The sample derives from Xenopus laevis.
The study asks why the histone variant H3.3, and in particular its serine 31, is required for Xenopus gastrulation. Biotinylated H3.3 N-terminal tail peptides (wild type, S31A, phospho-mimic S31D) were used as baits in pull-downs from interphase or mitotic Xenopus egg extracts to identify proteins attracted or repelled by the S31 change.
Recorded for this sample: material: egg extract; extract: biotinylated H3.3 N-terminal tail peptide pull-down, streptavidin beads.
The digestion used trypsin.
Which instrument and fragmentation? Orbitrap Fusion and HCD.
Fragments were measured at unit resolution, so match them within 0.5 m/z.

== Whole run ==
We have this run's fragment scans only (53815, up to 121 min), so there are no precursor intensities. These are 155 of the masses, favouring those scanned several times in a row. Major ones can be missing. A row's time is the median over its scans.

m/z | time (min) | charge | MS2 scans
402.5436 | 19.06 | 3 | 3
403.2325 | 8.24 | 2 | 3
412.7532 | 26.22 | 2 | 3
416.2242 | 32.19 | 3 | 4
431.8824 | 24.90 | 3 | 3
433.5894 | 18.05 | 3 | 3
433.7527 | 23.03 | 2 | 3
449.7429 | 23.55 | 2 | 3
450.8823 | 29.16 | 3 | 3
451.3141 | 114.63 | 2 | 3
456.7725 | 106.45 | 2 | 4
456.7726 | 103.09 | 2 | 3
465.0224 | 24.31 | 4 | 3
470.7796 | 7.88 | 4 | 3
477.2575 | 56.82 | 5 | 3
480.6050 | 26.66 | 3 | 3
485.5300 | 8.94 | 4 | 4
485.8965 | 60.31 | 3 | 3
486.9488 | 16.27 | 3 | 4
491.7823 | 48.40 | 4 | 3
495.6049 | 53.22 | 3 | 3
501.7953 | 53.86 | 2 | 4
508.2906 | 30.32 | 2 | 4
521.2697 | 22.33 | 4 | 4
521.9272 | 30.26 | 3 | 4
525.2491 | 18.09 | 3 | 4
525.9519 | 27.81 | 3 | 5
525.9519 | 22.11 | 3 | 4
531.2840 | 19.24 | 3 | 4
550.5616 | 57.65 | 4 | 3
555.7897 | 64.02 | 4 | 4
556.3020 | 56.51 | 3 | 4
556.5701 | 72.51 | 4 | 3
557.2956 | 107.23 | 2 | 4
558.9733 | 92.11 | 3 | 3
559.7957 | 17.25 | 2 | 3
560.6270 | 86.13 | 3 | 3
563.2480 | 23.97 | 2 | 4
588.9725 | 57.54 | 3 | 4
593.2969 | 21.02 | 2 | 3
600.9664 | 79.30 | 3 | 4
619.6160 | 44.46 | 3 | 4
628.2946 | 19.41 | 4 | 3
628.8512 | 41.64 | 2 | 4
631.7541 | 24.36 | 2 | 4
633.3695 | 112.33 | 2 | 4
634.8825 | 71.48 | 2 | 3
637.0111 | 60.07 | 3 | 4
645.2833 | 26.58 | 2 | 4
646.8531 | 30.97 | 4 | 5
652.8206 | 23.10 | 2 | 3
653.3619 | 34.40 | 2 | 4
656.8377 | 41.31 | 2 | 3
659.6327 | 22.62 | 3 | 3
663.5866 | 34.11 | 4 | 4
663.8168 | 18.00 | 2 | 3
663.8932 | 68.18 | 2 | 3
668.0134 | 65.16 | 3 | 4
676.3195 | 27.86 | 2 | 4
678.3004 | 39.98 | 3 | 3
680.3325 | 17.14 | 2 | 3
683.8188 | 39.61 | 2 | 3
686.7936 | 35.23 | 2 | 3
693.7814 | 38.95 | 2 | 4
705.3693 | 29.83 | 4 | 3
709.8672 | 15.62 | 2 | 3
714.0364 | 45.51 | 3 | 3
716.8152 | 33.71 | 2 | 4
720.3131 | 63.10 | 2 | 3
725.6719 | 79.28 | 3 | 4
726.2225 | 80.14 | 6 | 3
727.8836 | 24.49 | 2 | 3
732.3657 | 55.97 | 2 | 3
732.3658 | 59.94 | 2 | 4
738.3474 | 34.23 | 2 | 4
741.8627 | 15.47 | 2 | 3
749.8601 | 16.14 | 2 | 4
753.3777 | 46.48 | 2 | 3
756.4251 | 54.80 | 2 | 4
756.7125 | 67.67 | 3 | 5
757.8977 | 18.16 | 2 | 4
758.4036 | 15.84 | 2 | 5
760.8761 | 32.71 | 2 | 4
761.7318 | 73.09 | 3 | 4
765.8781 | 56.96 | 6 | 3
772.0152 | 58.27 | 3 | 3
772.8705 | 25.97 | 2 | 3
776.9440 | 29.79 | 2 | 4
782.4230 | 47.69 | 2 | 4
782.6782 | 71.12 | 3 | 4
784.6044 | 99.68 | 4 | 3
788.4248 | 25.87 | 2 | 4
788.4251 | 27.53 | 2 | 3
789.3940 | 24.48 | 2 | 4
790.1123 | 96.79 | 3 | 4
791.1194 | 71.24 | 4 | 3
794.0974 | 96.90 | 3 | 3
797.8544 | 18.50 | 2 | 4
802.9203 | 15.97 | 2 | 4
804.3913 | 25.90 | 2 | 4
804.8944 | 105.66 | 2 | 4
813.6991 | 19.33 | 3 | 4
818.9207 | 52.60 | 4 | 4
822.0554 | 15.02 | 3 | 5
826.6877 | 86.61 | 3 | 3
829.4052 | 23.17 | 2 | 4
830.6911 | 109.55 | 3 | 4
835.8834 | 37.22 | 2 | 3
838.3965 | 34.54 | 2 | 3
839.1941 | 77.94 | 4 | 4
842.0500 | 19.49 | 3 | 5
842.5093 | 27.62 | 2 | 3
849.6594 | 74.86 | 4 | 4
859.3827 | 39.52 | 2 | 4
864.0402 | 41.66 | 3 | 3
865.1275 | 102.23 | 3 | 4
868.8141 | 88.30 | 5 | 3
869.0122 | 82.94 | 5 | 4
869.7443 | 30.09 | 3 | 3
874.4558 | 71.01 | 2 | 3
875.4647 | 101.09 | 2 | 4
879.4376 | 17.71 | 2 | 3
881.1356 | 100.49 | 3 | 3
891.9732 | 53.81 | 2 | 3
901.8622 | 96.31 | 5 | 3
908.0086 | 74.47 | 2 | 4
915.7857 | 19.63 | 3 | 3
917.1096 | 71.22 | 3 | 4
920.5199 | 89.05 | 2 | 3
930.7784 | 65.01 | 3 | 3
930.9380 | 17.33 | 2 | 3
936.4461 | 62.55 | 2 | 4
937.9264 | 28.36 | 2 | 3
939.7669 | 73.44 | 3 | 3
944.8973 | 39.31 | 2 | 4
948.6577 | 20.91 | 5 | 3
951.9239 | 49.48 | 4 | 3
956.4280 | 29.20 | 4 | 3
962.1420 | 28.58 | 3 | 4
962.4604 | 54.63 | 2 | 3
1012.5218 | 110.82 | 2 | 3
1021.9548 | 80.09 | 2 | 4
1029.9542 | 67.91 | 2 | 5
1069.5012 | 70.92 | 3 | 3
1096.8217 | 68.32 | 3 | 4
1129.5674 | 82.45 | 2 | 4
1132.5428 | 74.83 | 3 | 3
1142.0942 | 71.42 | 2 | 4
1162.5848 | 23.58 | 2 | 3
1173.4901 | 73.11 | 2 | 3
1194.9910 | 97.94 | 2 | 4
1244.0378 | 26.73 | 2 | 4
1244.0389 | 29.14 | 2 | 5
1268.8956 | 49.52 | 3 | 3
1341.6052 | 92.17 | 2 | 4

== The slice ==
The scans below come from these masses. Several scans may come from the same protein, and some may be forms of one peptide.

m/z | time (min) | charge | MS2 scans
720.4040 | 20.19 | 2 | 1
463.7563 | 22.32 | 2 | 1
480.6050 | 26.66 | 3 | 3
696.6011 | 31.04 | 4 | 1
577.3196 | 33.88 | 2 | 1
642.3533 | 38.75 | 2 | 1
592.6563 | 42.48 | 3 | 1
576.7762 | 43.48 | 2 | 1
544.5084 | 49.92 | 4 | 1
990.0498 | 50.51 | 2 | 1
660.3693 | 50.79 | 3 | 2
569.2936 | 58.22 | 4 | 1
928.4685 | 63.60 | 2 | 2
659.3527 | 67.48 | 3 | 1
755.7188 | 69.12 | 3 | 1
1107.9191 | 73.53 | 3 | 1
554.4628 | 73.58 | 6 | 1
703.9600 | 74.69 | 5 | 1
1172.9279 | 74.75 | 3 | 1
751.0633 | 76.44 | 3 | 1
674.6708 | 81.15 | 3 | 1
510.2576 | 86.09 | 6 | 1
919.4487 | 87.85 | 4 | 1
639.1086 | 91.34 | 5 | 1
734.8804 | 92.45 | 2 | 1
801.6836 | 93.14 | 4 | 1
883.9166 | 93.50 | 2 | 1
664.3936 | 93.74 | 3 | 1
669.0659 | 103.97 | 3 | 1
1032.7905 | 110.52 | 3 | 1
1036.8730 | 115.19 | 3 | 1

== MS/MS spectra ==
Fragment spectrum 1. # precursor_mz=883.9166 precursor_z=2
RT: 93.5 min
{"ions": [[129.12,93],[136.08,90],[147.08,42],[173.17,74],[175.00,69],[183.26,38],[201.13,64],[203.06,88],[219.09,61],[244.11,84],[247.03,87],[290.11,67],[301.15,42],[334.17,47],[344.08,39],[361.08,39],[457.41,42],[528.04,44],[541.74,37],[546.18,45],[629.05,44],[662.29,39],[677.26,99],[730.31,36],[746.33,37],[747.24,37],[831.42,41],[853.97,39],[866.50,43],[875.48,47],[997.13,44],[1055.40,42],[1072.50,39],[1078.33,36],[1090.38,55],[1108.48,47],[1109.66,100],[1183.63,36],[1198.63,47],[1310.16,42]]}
Assigned peaks:
mz,ion
247.03,y2
334.17,y3
677.26,y6
219.09,b2
290.11,b3
361.08,b4
746.33,b8
1090.38,b11
201.13,b2-H2O
1072.50,b11-H2O
Sequence: SMAATGNLENTPFVSDL - 99%
From: Cytochrome b-c1 complex subunit 2, mitochondrial (XELAEV_18047636mg, A0A974H1R4)

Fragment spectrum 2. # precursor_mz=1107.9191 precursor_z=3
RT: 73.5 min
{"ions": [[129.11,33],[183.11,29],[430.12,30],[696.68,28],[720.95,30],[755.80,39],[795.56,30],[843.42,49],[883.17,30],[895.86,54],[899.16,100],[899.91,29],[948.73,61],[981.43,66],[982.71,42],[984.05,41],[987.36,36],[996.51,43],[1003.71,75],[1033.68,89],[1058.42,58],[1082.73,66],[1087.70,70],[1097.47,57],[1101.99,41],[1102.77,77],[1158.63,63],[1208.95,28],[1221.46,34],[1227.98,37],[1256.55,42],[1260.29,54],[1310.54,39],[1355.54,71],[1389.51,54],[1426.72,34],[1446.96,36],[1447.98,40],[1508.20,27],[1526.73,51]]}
Assigned peaks:
mz,ion
430.12,y4
795.56,y7
981.43,y9
1256.55,y11
1355.54,y12
1426.72,y13
895.86,y16²⁺
1082.73,y19²⁺
1158.63,b9
899.16,b14²⁺
948.73,b15²⁺
984.05,b16²⁺
1033.68,b17²⁺
1097.47,b18²⁺
843.42,b21³⁺
1389.51,b23²⁺
1446.96,b24²⁺
1101.99,parent-H2O³⁺
Sequence: LKEREEFLLPIYHQVAVQFADLHDTPGR - 45% or LKEREEFLIPIYHQVAVQFADLHDTPGR - 45%
Leucine and isoleucine cannot be told apart here.
From: acetyl-CoA carboxylase (acaca.S, A0A1L8H7I7)

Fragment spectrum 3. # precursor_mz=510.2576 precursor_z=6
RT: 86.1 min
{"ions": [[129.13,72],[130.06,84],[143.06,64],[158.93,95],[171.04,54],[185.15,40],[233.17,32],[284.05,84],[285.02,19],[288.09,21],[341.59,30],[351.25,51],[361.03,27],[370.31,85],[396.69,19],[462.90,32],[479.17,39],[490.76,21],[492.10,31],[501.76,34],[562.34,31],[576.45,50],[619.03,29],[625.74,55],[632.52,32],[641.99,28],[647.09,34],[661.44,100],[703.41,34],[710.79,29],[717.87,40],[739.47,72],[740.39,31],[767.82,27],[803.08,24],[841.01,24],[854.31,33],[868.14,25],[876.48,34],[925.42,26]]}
Assigned peaks:
mz,ion
351.25,y3
479.17,y4
739.47,y6
370.31,y6²⁺
854.31,y7
925.42,y8
171.04,b2
284.05,b3
717.87,b12²⁺
767.82,b13²⁺
803.08,b14²⁺
143.06,a2
158.93,imm(W)
740.39,y6 isotope
Sequence: IGLAEEIRHMFHVAWEDPADPYKGFK - 90%
From: acetyl-CoA carboxylase (acaca.S, A0A1L8H7I7)

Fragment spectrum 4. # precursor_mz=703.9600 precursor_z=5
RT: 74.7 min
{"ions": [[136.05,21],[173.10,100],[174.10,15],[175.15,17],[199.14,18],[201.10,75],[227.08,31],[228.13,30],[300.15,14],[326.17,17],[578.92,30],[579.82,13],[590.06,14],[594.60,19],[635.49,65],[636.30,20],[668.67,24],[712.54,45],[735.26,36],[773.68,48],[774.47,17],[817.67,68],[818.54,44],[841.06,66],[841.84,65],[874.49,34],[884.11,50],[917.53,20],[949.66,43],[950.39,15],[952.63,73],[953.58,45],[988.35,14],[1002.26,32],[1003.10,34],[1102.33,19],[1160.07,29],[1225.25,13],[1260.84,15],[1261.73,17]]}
Assigned peaks:
mz,ion
175.15,y1
578.92,y10²⁺
884.11,y15²⁺
590.06,y15³⁺
952.63,y16²⁺
1002.26,y17²⁺
668.67,y17³⁺
1102.33,y19²⁺
735.26,y19³⁺
1160.07,y20²⁺
773.68,y20³⁺
1225.25,y21²⁺
1260.84,y22²⁺
841.06,y22³⁺
201.10,b2
300.15,b3
173.10,a2
635.49,y16³⁺ or y11²⁺
Sequence: SLVQENPEVAMDSIVHMTQHISPTQRAEIVR - 90%
From: acetyl-CoA carboxylase (acaca.S, A0A1L8H7I7)

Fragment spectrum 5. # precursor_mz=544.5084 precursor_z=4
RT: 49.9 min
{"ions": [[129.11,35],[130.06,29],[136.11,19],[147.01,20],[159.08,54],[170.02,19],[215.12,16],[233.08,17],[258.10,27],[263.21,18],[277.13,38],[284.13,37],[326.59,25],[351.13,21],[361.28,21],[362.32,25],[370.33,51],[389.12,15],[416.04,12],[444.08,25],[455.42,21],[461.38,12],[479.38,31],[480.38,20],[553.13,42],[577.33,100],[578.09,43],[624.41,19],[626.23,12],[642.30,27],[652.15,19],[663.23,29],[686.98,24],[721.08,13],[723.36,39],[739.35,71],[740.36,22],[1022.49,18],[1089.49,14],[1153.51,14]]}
Relative to scan 3, this peptide measures about 881.50 Da lighter. Recurring here: scan 3's y3, y4, y6 and y6²⁺. Moved by the same mass, divided by the ion's charge: that scan's b13²⁺ to 326.59 (b5²⁺ here), b14²⁺ to 362.32 (b6²⁺ here).
Assigned peaks:
mz,ion
147.01,y1
351.13,y3
479.38,y4
642.30,y5
739.35,y6
370.33,y6²⁺
1022.49,y9
416.04,b3
553.13,b4
652.15,b5
326.59,b5²⁺
723.36,b6
362.32,b6²⁺
455.42,b7²⁺
1153.51,b9
577.33,b9²⁺
626.23,b10²⁺
129.11,y1-H2O
277.13,b4²⁺ or y2-NH3
136.11,imm(Y)
159.08,imm(W)
740.36,y6 isotope
Sequence: HMFHVAWEDPADPYKGFK - 99%
From: acetyl-CoA carboxylase (acaca.S, A0A1L8H7I7)

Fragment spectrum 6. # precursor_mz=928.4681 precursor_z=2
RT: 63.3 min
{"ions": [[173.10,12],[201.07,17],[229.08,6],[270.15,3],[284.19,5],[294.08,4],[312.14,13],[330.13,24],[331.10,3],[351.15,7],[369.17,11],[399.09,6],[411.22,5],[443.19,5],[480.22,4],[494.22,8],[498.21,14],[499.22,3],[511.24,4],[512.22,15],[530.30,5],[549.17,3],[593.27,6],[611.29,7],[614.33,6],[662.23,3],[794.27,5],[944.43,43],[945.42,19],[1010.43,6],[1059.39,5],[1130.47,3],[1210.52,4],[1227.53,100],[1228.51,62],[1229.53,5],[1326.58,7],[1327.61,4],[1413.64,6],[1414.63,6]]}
Assigned peaks:
mz,ion
549.17,y5
662.23,y6
944.43,y9
1059.39,y10
1130.47,y11
1227.53,y12
614.33,y12²⁺
1326.58,y13
1413.64,y14
201.07,b2
330.13,b3
443.19,b4
1210.52,y12-NH3
312.14,b3-H2O
512.22,b5-H2O
611.29,b6-H2O
173.10,a2
945.42,y9 isotope
1228.51,y12 isotope
1327.61,y13 isotope
1414.63,y14 isotope
Sequence: TVELSVPADPANLDSEAK - 99%
From: acetyl-CoA carboxylase (acaca.S, A0A1L8H7I7)

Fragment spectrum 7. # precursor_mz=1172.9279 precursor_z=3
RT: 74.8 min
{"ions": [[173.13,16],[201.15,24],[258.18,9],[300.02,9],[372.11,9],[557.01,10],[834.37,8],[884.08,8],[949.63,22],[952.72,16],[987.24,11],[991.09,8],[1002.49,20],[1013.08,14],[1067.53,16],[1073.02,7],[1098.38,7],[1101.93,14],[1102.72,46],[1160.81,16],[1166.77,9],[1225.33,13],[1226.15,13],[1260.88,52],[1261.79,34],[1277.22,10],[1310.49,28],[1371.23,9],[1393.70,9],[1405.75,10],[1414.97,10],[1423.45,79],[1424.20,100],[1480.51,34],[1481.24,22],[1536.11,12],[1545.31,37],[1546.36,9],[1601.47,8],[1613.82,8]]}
Assigned peaks:
mz,ion
372.11,y6²⁺
884.08,y15²⁺
952.72,y16²⁺
1002.49,y17²⁺
1101.93,y19²⁺
1225.33,y21²⁺
1260.88,y22²⁺
1310.49,y23²⁺
1423.45,y25²⁺
1480.51,y26²⁺
987.24,y26³⁺
1073.02,y28³⁺
201.15,b2
300.02,b3
1067.53,b10
173.13,a2
1166.77,parent-H2O³⁺
Sequence: SLVQENPEVAMDSIVHMTQHISPTQRAEIVR selected as M+1 - 25% or SLVQENPEVAMDSIVHMTQHISPTQ[+0.9840]RAEIVR - 25% or SLVQENPEVAMDSIVHMTQ[+0.9840]HISPTQRAEIVR - 20%
From: acetyl-CoA carboxylase (acaca.S, A0A1L8H7I7), if the peptide is right

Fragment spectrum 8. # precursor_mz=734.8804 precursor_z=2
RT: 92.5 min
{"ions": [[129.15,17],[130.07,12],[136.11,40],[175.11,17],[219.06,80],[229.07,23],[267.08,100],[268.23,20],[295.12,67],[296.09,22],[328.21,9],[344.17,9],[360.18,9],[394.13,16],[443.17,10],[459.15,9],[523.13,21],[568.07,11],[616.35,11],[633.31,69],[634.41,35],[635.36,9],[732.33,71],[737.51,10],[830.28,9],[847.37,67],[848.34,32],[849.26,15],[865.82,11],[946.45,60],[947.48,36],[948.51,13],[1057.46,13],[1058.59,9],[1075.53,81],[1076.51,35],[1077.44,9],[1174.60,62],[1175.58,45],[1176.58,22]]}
Assigned peaks:
mz,ion
175.11,y1
633.31,y5
732.33,y6
847.37,y7
946.45,y8
1075.53,y9
1174.60,y10
295.12,b2
394.13,b3
523.13,b4
616.35,y5-NH3
1057.46,y9-H2O
267.08,a2
634.41,y5 isotope
848.34,y7 isotope
947.48,y8 isotope
1058.59,y9-H2O isotope
1076.51,y9 isotope
1175.58,y10 isotope
Sequence: YMVEVDVPFLTR - 99%
From: MGC82636 protein (MGC82636, Q6GPT0)

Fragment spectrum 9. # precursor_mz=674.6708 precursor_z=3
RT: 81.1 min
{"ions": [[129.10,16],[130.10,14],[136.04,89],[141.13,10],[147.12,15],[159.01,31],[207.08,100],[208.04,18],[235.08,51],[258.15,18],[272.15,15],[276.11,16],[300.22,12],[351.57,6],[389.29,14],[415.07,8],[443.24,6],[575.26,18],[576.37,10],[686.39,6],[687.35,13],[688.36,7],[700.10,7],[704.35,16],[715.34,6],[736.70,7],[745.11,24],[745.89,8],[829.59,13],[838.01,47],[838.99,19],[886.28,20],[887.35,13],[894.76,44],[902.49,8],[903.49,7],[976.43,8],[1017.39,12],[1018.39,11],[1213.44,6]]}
Assigned peaks:
mz,ion
147.12,y1
276.11,y2
389.29,y3
575.26,y4
704.35,y5
902.49,y7
1017.39,y8
745.11,y12²⁺
838.01,y13²⁺
894.76,y14²⁺
976.43,y15²⁺
235.08,b2
129.10,y1-H2O
258.15,y2-H2O
686.39,y5-H2O
715.34,b12-H2O²⁺
207.08,a2
687.35,y11²⁺ or y5-NH3
136.04,imm(Y)
159.01,imm(W)
Sequence: AYLWDNNKDVVEWLEK - 99%
From: acetyl-CoA carboxylase (acaca.S, A0A1L8H7I7)

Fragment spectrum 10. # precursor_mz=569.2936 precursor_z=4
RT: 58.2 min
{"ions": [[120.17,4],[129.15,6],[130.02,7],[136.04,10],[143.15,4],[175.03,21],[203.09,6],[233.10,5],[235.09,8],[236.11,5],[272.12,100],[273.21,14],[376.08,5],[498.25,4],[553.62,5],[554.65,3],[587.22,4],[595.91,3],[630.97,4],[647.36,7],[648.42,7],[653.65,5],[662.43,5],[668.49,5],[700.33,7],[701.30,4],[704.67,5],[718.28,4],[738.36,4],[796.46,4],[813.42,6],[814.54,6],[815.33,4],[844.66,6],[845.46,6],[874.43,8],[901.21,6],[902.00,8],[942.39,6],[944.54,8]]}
Assigned peaks:
mz,ion
272.12,y2
647.36,y5
718.28,y6
844.66,y14²⁺
203.09,b2
587.22,b5
813.42,b7
942.39,b8
595.91,b10²⁺
814.54,b14²⁺
944.54,b16²⁺
796.46,b7-NH3
175.03,y1 or a2
120.17,imm(F)
136.04,imm(Y)
Sequence: DSIDRLIEFTHTKAPYDPR - 99%
From: acetyl-CoA carboxylase (acaca.S, A0A1L8H7I7)

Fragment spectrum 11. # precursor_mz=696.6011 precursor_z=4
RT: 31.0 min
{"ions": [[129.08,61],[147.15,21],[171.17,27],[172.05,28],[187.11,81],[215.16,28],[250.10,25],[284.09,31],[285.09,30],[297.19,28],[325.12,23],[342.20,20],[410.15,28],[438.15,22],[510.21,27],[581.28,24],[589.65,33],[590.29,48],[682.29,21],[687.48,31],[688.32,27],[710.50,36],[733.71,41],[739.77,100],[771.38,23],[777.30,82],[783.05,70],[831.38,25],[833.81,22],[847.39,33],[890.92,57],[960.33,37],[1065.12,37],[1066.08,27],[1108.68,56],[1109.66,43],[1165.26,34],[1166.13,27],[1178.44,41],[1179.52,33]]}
Assigned peaks:
mz,ion
147.15,y1
284.09,y2
510.21,y4
581.28,y5
682.29,y6
783.05,y14²⁺
847.39,y15²⁺
1065.12,y19²⁺
710.50,y19³⁺
1108.68,y20²⁺
739.77,y20³⁺
1165.26,y21²⁺
777.30,y21³⁺
833.81,y23³⁺
171.17,b2
342.20,b4
129.08,y1-H2O
325.12,b4-NH3
438.15,b5-NH3
771.38,y21-H2O³⁺ or y21-NH3³⁺
890.92,y16²⁺ or y25³⁺
Sequence: LGNGLLSGEYSKPALEKDNDTAPEHK - 99%
From: Ubiquitin carboxyl-terminal hydrolase (usp5.S, A0A8J0T4P2)

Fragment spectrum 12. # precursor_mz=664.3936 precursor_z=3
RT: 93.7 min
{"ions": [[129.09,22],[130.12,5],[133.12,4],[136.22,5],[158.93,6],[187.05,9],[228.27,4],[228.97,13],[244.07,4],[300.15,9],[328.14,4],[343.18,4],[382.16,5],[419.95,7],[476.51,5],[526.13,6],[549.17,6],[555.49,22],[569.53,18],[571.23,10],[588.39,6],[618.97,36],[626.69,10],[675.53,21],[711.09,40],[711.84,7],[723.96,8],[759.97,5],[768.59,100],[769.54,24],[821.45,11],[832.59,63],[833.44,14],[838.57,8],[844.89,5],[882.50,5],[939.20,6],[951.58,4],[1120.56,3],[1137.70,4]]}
Assigned peaks:
mz,ion
838.57,y7
419.95,y7²⁺
951.58,y8
476.51,y8²⁺
526.13,y9²⁺
1137.70,y10
569.53,y10²⁺
618.97,y11²⁺
675.53,y12²⁺
711.09,y13²⁺
768.59,y14²⁺
832.59,y15²⁺
555.49,y15³⁺
588.39,y16³⁺
626.69,y17³⁺
228.97,b2
328.14,b3
571.23,b5
821.45,y7-NH3
1120.56,y10-NH3
723.96,b14-H2O²⁺
300.15,a3
Sequence: [+42.0106]-ADVKDALVSVLPTIRVPR - 99%
From: Ubiquitin carboxyl-terminal hydrolase (usp5.S, A0A8J0T4P2)

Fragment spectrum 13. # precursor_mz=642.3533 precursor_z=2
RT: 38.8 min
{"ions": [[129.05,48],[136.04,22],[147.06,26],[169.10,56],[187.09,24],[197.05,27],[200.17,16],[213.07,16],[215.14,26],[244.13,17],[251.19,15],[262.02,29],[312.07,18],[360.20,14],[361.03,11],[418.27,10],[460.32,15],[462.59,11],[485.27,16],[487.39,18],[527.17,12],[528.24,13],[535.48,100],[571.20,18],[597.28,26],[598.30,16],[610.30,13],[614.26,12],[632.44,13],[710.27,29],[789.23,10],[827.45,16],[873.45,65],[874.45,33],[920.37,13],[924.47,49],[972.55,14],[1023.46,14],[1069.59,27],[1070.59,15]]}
Assigned peaks:
mz,ion
147.06,y1
460.32,y4
597.28,y5
710.27,y6
873.45,y7
972.55,y8
1069.59,y9
535.48,y9²⁺
215.14,b2
312.07,b3
129.05,y1-H2O
197.05,b2-H2O
187.09,a2
136.04,imm(Y)
874.45,y7 isotope
1070.59,y9 isotope
Sequence: VDPVYIHLAEK - 99%
From: acetyl-CoA carboxylase (acaca.S, A0A1L8H7I7)

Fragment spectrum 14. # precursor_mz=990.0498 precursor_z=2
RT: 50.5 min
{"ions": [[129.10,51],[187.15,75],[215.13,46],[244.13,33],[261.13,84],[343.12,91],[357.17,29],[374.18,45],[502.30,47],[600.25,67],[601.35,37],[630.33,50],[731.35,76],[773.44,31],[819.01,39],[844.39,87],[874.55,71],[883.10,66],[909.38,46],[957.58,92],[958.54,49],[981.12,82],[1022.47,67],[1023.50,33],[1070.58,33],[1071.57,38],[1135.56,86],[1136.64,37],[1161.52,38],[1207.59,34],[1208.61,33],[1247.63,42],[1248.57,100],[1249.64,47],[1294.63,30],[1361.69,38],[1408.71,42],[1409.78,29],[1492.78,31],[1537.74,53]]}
Assigned peaks:
mz,ion
261.13,y2
374.18,y3
502.30,y5
630.33,y7
731.35,y8
844.39,y9
957.58,y10
1070.58,y11
1207.59,y12
1294.63,y13
1408.71,y14
1537.74,y15
819.01,y16²⁺
883.10,y17²⁺
215.13,b2
343.12,b3
909.38,b8
1022.47,b9
1135.56,b10
1248.57,b11
129.10,y1-H2O
357.17,y3-NH3
187.15,a2
981.12,parent-H2O²⁺
958.54,y10 isotope
1023.50,b9 isotope
1136.64,b10 isotope
1249.64,b11 isotope
1409.78,y14 isotope
Sequence: TIQVENSHIILTGAGALNK - 99%
From: acetyl-CoA carboxylase (acaca.S, A0A1L8H7I7)

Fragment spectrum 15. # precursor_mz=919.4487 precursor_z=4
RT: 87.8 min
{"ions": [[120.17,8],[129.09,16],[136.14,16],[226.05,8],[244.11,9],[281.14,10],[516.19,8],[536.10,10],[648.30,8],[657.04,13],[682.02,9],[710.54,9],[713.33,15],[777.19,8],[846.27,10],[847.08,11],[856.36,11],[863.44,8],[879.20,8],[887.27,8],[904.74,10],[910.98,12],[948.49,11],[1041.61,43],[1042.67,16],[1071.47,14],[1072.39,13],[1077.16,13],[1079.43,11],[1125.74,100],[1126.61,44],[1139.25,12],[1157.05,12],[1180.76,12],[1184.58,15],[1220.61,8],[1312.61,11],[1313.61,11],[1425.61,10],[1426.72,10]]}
Assigned peaks:
mz,ion
856.36,y7
1041.61,y18²⁺
1077.16,y19²⁺
1125.74,y20²⁺
648.30,b5
1071.47,b8
536.10,b8²⁺
1184.58,b9
1312.61,b10
657.04,b10²⁺
1425.61,b11
713.33,b11²⁺
136.14,imm(Y)
1426.72,b11 isotope
Sequence: YTQRVEYMLQLPAPMEAALNKEELSAYEQCR - 90%
From: Ubiquitin carboxyl-terminal hydrolase (usp5.S, A0A8J0T4P2)

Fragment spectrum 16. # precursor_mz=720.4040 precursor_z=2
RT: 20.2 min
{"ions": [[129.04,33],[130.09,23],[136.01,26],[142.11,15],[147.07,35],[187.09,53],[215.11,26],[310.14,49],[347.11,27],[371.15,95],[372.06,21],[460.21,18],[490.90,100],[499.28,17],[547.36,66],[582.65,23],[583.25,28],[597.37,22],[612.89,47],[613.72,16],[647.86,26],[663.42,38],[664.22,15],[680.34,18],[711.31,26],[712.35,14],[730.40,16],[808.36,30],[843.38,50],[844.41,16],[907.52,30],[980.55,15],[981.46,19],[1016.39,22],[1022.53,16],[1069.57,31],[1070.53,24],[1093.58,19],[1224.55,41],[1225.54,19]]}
Against scan 13, this peptide measures about 156.10 Da heavier. Recurring here: that scan's y1, y4, y5 and y9. Moved by the same mass: scan 13's b2 to 371.15 (b3 here).
Assigned peaks:
mz,ion
147.07,y1
347.11,y3
460.21,y4
597.37,y5
1069.57,y9
371.15,b3
730.40,b6
843.38,b7
980.55,b8
490.90,b8²⁺
1093.58,b9
547.36,b9²⁺
129.04,a1
711.31,parent-H2O²⁺
136.01,imm(Y)
372.06,b3 isotope
844.41,b7 isotope
1070.53,y9 isotope
Sequence: RVDPVYIHLAEK - 99%
From: acetyl-CoA carboxylase (acaca.S, A0A1L8H7I7)

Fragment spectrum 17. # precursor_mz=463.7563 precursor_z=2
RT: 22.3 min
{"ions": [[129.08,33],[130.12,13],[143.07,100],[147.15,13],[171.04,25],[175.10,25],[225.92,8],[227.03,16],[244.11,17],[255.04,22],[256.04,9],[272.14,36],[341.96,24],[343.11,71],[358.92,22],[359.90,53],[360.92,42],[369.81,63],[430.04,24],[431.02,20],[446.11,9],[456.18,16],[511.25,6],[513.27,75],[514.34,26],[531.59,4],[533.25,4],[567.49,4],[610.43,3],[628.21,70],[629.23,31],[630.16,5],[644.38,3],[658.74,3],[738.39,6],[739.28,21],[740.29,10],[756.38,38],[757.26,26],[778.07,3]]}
Assigned peaks:
mz,ion
175.10,y1
272.14,y2
343.11,y3
456.18,y4
513.27,y5
628.21,y6
756.38,y7
171.04,b2
255.04,y2-NH3
738.39,y7-H2O
739.28,y7-NH3
143.07,a2
514.34,y5 isotope
629.23,y6 isotope
740.29,y7-NH3 isotope
Sequence: GLQDGLAPR - 50% or GLQDGIAPR - 50%
Leucine and isoleucine cannot be told apart here.
From: Ubiquitin carboxyl-terminal hydrolase (usp5.S, A0A8J0T4P2)

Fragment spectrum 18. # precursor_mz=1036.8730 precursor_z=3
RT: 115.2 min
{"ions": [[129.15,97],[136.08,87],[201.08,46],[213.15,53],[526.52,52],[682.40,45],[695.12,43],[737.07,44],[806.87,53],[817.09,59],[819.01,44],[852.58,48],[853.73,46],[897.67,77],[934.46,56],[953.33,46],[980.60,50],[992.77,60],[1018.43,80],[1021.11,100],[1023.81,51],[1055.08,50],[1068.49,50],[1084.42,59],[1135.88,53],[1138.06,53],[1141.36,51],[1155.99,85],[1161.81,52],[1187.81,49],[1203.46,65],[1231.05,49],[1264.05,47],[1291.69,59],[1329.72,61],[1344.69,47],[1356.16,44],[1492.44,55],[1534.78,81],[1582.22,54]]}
Assigned peaks: -
Sequence: no peptide assigned

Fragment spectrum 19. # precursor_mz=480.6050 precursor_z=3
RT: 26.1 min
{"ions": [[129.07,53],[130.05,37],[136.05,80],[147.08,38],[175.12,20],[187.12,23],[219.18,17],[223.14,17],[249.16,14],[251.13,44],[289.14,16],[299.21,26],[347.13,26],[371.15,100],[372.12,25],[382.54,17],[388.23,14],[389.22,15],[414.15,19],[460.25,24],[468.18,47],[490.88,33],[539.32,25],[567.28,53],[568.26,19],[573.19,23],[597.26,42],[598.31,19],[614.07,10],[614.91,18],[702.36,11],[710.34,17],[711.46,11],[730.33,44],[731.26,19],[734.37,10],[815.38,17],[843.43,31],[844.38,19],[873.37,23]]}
Same neutral mass as scan 16, at another charge, but 6 min later. The peaks in common include that scan's b3, b6, b7, b8²⁺, y1, y3, y4 and y5.
Assigned peaks:
mz,ion
147.08,y1
347.13,y3
460.25,y4
597.26,y5
299.21,y5²⁺
710.34,y6
873.37,y7
371.15,b3
468.18,b4
567.28,b5
730.33,b6
843.43,b7
490.88,b8²⁺
539.32,a5
129.07,a1 or y1-H2O
136.05,imm(Y)
372.12,b3 isotope
568.26,b5 isotope
598.31,y5 isotope
731.26,b6 isotope
844.38,b7 isotope
Sequence: RVDPVYIHLAEK - 99%
From: acetyl-CoA carboxylase (acaca.S, A0A1L8H7I7)

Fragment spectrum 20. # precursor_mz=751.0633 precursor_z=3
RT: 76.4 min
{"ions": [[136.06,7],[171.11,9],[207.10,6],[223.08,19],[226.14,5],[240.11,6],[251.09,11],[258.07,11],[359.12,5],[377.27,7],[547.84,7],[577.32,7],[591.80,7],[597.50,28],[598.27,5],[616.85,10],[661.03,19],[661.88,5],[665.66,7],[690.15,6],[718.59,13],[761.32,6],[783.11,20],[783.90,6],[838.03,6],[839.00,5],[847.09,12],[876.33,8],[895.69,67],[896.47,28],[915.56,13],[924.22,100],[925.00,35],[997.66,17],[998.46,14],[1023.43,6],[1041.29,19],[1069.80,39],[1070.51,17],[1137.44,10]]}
Assigned peaks:
mz,ion
547.84,y9²⁺
718.59,y12²⁺
783.11,y13²⁺
847.09,y14²⁺
895.69,y15²⁺
597.50,y15³⁺
924.22,y16²⁺
997.66,y17²⁺
665.66,y17³⁺
1041.29,y18²⁺
1069.80,y19²⁺
171.11,b2
258.07,b3
838.03,y14-H2O²⁺
240.11,b3-H2O
377.27,a4
661.03,y11²⁺ or b12²⁺
136.06,imm(Y)
Sequence: IGSFGPQEDLLYLRASELSR - 99%
From: acetyl-CoA carboxylase (acaca.S, A0A1L8H7I7)

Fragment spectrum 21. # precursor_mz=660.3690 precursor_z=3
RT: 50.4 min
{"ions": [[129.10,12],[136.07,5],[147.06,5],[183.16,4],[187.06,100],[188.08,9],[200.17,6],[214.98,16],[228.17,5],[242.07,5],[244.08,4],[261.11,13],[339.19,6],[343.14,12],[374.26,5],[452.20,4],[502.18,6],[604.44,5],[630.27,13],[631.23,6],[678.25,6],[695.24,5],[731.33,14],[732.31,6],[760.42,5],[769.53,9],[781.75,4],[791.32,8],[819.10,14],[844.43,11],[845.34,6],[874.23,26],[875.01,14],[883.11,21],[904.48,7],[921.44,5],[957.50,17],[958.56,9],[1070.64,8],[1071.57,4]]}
The same neutral mass as scan 14, in a different charge state and at about the same time. The peaks in common include that scan's y5, y7, y8, y9, y10, y11, y16²⁺ and y17²⁺.
Assigned peaks:
mz,ion
147.06,y1
261.11,y2
374.26,y3
502.18,y5
630.27,y7
731.33,y8
844.43,y9
957.50,y10
1070.64,y11
604.44,y12²⁺
769.53,y15²⁺
819.10,y16²⁺
883.11,y17²⁺
214.98,b2
343.14,b3
129.10,y1-H2O
244.08,y2-NH3
760.42,y15-H2O²⁺
187.06,a2
631.23,y7 isotope
732.31,y8 isotope
845.34,y9 isotope
958.56,y10 isotope
1071.57,y11 isotope
Sequence: TIQVENSHIILTGAGALNK - 99%
From: acetyl-CoA carboxylase (acaca.S, A0A1L8H7I7)

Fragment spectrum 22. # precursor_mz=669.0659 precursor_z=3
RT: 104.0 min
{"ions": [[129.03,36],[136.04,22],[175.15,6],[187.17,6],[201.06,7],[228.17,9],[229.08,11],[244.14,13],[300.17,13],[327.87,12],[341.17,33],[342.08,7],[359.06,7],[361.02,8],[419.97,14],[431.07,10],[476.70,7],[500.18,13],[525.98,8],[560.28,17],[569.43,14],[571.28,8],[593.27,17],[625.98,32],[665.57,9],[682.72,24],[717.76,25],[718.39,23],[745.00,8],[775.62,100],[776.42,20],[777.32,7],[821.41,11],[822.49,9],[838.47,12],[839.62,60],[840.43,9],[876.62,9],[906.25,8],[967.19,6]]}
Assigned peaks:
mz,ion
175.15,y1
838.47,y7
419.97,y7²⁺
525.98,y9²⁺
569.43,y10²⁺
625.98,y11²⁺
682.72,y12²⁺
717.76,y13²⁺
775.62,y14²⁺
839.62,y15²⁺
593.27,y16³⁺
229.08,b2
327.87,b3
571.28,b5
821.41,y7-NH3
201.06,a2
300.17,a3
560.28,y15³⁺ or y10-H2O²⁺
Sequence: [+42.0106]-ADVKDALLSVLPTIRVPR - 99%
From: a variant or close relative of Ubiquitin carboxyl-terminal hydrolase (usp5.S, A0A8J0T4P2)

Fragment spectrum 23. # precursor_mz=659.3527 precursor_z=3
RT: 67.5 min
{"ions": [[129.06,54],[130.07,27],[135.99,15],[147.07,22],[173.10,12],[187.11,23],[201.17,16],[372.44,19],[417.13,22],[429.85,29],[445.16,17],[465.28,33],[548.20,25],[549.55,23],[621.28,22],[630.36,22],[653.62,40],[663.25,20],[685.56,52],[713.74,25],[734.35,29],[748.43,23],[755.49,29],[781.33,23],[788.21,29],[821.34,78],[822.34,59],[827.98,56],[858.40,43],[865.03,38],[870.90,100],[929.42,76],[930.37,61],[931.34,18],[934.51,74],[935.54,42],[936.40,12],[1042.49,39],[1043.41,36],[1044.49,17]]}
Assigned peaks:
mz,ion
147.07,y1
548.20,y5
663.25,y6
734.35,y7
821.34,y8
934.51,y9
630.36,b6
372.44,b7²⁺
858.40,b8
429.85,b8²⁺
929.42,b9
465.28,b9²⁺
1042.49,b10
129.06,y1-H2O
653.62,parent-H2O³⁺
935.54,y9 isotope
Sequence: DRVTSAIDAILSADSASRK - 50% or REVSSAIDAILSADSASRK - 50%
Different peptides fit this precursor.
From: Ubiquitin carboxyl-terminal hydrolase (usp5.S, A0A8J0T4P2), if the peptide is right

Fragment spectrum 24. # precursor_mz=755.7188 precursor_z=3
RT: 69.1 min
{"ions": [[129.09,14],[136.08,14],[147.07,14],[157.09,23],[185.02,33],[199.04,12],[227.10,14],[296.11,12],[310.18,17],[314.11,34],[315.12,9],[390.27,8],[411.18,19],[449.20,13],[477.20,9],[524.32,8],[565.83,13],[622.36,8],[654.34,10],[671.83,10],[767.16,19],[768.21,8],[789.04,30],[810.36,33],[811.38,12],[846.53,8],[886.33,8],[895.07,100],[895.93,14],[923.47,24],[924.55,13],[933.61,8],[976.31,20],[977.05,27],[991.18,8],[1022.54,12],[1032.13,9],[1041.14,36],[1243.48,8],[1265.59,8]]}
Assigned peaks:
mz,ion
147.07,y1
310.18,y2
411.18,y3
524.32,y4
810.36,y7
923.47,y8
1022.54,y9
789.04,y14²⁺
846.53,y15²⁺
895.07,y16²⁺
976.31,y17²⁺
1041.14,y18²⁺
185.02,b2
314.11,b3
477.20,b4
565.83,b10²⁺
1243.48,b11
671.83,b12²⁺
129.09,y1-H2O
1032.13,y18-H2O²⁺
296.11,b3-H2O
157.09,a2
449.20,a4
136.08,imm(Y)
811.38,y7 isotope
924.55,y8 isotope
Sequence: SPEYPDGRDIIVIGNDITYK - 99%
From: acetyl-CoA carboxylase (acaca.S, A0A1L8H7I7)

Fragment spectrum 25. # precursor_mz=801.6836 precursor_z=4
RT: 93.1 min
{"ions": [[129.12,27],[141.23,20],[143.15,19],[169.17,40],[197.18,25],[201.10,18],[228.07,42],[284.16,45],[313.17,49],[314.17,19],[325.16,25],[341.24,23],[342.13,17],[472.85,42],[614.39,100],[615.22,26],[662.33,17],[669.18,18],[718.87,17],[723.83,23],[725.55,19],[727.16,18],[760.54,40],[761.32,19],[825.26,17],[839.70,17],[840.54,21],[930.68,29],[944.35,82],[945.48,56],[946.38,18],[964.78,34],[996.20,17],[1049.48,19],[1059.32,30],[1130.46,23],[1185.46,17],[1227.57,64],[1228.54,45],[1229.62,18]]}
Relative to scan 6, the neutral mass is about 1347.78 Da heavier. The peaks in common include scan 6's y6, y9, y10, y11, y12 and y12²⁺.
Assigned peaks:
mz,ion
662.33,y6
944.35,y9
472.85,y9²⁺
1059.32,y10
1130.46,y11
1227.57,y12
614.39,y12²⁺
228.07,b3
341.24,b4
725.55,b15²⁺
839.70,b17²⁺
129.12,y1-H2O
201.10,y2-NH3
930.68,b19-H2O²⁺
143.15,a2
313.17,a4
945.48,y9 isotope
1228.54,y12 isotope
Sequence: LGGIPVGVVAVETRTVELSVPADPANLDSEAK - 90%
From: acetyl-CoA carboxylase (acaca.S, A0A1L8H7I7)

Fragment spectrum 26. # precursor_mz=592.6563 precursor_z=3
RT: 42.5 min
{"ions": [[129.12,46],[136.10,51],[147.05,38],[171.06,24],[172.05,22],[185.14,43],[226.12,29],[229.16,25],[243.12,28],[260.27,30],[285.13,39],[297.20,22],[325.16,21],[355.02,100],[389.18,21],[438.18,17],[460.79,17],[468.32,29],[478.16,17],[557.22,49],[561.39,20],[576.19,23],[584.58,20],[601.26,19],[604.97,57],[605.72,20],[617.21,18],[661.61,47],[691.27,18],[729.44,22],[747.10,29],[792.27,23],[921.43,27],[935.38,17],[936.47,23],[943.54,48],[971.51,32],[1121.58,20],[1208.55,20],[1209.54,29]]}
Against scan 11, the neutral mass is about 1007.43 Da lighter. The peaks in common include scan 11's b2 and y1. Shifted by that mass, divided by the ion's charge: that scan's y19²⁺ to 561.39 (y10²⁺ here), y20²⁺ to 604.97 (y11²⁺ here), y21²⁺ to 661.61 (y12²⁺ here).
Assigned peaks:
mz,ion
147.05,y1
389.18,y3
557.22,y5
935.38,y8
468.32,y8²⁺
1121.58,y10
561.39,y10²⁺
1208.55,y11
604.97,y11²⁺
661.61,y12²⁺
171.06,b2
285.13,b3
129.12,y1-H2O
325.16,b4-NH3
438.18,b5-NH3
601.26,b12-H2O²⁺
136.10,imm(Y)
Sequence: LGNGLLSGEYSKPALEK - 98%
From: Ubiquitin carboxyl-terminal hydrolase (usp5.S, A0A8J0T4P2)

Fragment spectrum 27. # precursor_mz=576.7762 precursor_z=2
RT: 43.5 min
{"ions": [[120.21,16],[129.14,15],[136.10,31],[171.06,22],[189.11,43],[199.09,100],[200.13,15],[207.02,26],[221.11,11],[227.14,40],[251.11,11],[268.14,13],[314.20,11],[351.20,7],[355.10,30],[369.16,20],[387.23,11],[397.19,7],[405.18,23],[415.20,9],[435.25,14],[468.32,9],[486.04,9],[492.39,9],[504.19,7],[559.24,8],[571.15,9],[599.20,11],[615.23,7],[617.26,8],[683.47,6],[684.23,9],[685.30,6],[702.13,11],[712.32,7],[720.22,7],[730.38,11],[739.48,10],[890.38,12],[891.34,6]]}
Assigned peaks:
mz,ion
207.02,y2
405.18,y4
227.14,b2
314.20,b3
415.20,b4
189.11,y2-H2O
720.22,y7-H2O
397.19,b4-H2O
730.38,b7-H2O
199.09,a2
387.23,a4
Sequence: ILSTMDSPTST - 99%
From: acetyl-CoA carboxylase (acaca.S, A0A1L8H7I7)

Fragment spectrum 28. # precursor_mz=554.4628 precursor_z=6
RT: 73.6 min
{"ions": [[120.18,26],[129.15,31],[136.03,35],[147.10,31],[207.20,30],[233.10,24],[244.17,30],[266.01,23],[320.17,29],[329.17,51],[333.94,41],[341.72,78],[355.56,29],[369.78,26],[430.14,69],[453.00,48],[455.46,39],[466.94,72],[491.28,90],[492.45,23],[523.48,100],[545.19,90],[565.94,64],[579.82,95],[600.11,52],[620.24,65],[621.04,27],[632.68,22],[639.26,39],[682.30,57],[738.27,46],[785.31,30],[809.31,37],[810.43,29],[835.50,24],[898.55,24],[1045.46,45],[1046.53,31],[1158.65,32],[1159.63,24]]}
Assigned peaks:
mz,ion
329.17,y3
430.14,y4
545.19,y5
682.30,y6
341.72,y6²⁺
491.28,y9²⁺
785.31,b6
466.94,b7²⁺
1045.46,b8
523.48,b8²⁺
1158.65,b9
579.82,b9²⁺
632.68,b15³⁺
639.26,b5-NH3
120.18,imm(F)
136.03,imm(Y)
1046.53,b8 isotope
1159.63,b9 isotope
Sequence: LKEREEFLLPIYHQVAVQFADLHDTPGR - 50% or LKEREEFLIPIYHQVAVQFADLHDTPGR - 50%
Leucine and isoleucine cannot be told apart here.
From: acetyl-CoA carboxylase (acaca.S, A0A1L8H7I7)

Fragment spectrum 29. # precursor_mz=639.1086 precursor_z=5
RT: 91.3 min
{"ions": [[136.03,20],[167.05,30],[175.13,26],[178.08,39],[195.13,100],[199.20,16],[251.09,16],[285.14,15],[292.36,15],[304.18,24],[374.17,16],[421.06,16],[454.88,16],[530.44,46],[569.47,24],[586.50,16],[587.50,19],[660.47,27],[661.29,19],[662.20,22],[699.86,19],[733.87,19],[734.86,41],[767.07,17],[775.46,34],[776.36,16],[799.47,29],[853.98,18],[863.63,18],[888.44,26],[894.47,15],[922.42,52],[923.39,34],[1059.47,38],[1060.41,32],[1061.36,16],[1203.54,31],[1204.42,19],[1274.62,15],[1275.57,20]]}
Assigned peaks:
mz,ion
175.13,y1
304.18,y2
662.20,y5
775.46,y6
922.42,y7
1059.47,y8
530.44,y8²⁺
660.47,y10²⁺
733.87,y11²⁺
195.13,b2
421.06,b4
734.86,b13²⁺
863.63,b15²⁺
167.05,a2
776.36,y6 isotope
923.39,y7 isotope
1060.41,y8 isotope
Sequence: GHPEFSTNRQQDAQEFFLHFINMIER - 99%
From: Ubiquitin carboxyl-terminal hydrolase (usp5.S, A0A8J0T4P2)

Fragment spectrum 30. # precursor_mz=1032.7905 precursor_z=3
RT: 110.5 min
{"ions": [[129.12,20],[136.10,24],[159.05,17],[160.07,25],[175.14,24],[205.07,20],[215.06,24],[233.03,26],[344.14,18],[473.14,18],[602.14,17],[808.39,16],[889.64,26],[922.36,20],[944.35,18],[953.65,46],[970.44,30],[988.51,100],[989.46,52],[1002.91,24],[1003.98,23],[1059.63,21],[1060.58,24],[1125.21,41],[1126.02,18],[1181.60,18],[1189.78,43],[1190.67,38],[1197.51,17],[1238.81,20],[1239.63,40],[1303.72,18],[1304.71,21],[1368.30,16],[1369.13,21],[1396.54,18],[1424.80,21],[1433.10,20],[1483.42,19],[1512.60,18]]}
Assigned peaks: -
Sequence: no peptide assigned

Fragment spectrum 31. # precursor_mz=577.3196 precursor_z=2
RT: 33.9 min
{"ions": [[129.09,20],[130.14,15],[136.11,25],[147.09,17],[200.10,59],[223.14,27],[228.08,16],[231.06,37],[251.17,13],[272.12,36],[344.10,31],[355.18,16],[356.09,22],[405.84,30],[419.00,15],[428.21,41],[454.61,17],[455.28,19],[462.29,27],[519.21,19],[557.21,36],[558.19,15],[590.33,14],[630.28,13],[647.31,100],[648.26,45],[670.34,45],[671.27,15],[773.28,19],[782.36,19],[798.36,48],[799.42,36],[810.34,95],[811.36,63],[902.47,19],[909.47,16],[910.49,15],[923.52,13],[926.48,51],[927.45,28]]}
Assigned peaks:
mz,ion
272.12,y2
428.21,y4
557.21,y5
670.34,y6
798.36,y7
926.48,y8
228.08,b2
356.09,b3
909.47,y8-NH3
200.10,a2
558.19,y5 isotope
671.27,y6 isotope
927.45,y8 isotope
Sequence: NLQQLEGVPR - 98%
From: Ubiquitin carboxyl-terminal hydrolase (usp5.S, A0A8J0T4P2)

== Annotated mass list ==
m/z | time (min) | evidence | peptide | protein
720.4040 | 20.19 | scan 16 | RVDPVYIHLAEK | acaca.S
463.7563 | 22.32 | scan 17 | GLQDGLAPR (I or L uncertain) | usp5.S
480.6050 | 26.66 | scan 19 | RVDPVYIHLAEK | acaca.S
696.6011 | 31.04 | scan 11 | LGNGLLSGEYSKPALEKDNDTAPEHK | usp5.S
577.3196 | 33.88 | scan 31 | NLQQLEGVPR | usp5.S
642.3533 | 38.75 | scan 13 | VDPVYIHLAEK | acaca.S
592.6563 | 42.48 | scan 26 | LGNGLLSGEYSKPALEK | usp5.S
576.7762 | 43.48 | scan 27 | ILSTMDSPTST | acaca.S
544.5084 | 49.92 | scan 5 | HMFHVAWEDPADPYKGFK | acaca.S
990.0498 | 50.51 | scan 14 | TIQVENSHIILTGAGALNK | acaca.S
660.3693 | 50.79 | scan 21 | TIQVENSHIILTGAGALNK | acaca.S
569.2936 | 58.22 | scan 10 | DSIDRLIEFTHTKAPYDPR | acaca.S
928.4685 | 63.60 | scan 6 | TVELSVPADPANLDSEAK | acaca.S
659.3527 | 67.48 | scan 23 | DRVTSAIDAILSADSASRK (only a guess) | usp5.S, if the peptide is right
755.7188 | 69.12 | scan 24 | SPEYPDGRDIIVIGNDITYK | acaca.S
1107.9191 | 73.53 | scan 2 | LKEREEFLLPIYHQVAVQFADLHDTPGR (I or L uncertain) | acaca.S
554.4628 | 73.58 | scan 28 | LKEREEFLLPIYHQVAVQFADLHDTPGR (I or L uncertain) | acaca.S
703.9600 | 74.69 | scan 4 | SLVQENPEVAMDSIVHMTQHISPTQRAEIVR | acaca.S
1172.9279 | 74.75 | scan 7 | SLVQENPEVAMDSIVHMTQHISPTQRAEIVR selected as M+1 (only a guess) | acaca.S, if the peptide is right
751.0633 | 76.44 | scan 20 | IGSFGPQEDLLYLRASELSR | acaca.S
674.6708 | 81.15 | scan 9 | AYLWDNNKDVVEWLEK | acaca.S
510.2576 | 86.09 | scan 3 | IGLAEEIRHMFHVAWEDPADPYKGFK | acaca.S
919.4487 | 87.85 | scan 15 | YTQRVEYMLQLPAPMEAALNKEELSAYEQCR | usp5.S
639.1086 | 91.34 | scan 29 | GHPEFSTNRQQDAQEFFLHFINMIER | usp5.S
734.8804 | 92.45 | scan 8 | YMVEVDVPFLTR | MGC82636 protein (Q6GPT0)
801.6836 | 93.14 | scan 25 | LGGIPVGVVAVETRTVELSVPADPANLDSEAK | acaca.S
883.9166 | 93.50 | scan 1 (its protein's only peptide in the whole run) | SMAATGNLENTPFVSDL | Cytochrome b-c1 complex subunit 2, mitochondrial (A0A974H1R4) (rests on one peptide)
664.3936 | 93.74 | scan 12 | [+42.0106]-ADVKDALVSVLPTIRVPR | usp5.S
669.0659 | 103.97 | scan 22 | [+42.0106]-ADVKDALLSVLPTIRVPR | a variant or close relative of usp5.S
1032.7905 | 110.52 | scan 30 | no label | -
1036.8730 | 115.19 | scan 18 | no label | -

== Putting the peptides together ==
- Scans 2, 3, 4, 5, 6, 9, 10, 13, 14, 16, 19, 20, 21, 24, 25, 27 and 28: 14 peptides of acetyl-CoA carboxylase (acaca.S, A0A1L8H7I7). These scans cover residues 1670-1709, 1726-1751, 1840-1858, 1919-1937, 1980-2011, 2141-2152, 2170-2197, 2263-2278 and 2308-2349 of its 2349 residues. Scan 7 may belong here too.
- Scans 11, 12, 15, 17, 22, 26, 29 and 31: 8 peptides of Ubiquitin carboxyl-terminal hydrolase (usp5.S, A0A8J0T4P2) or of its close relatives. Scan 23 may belong here too.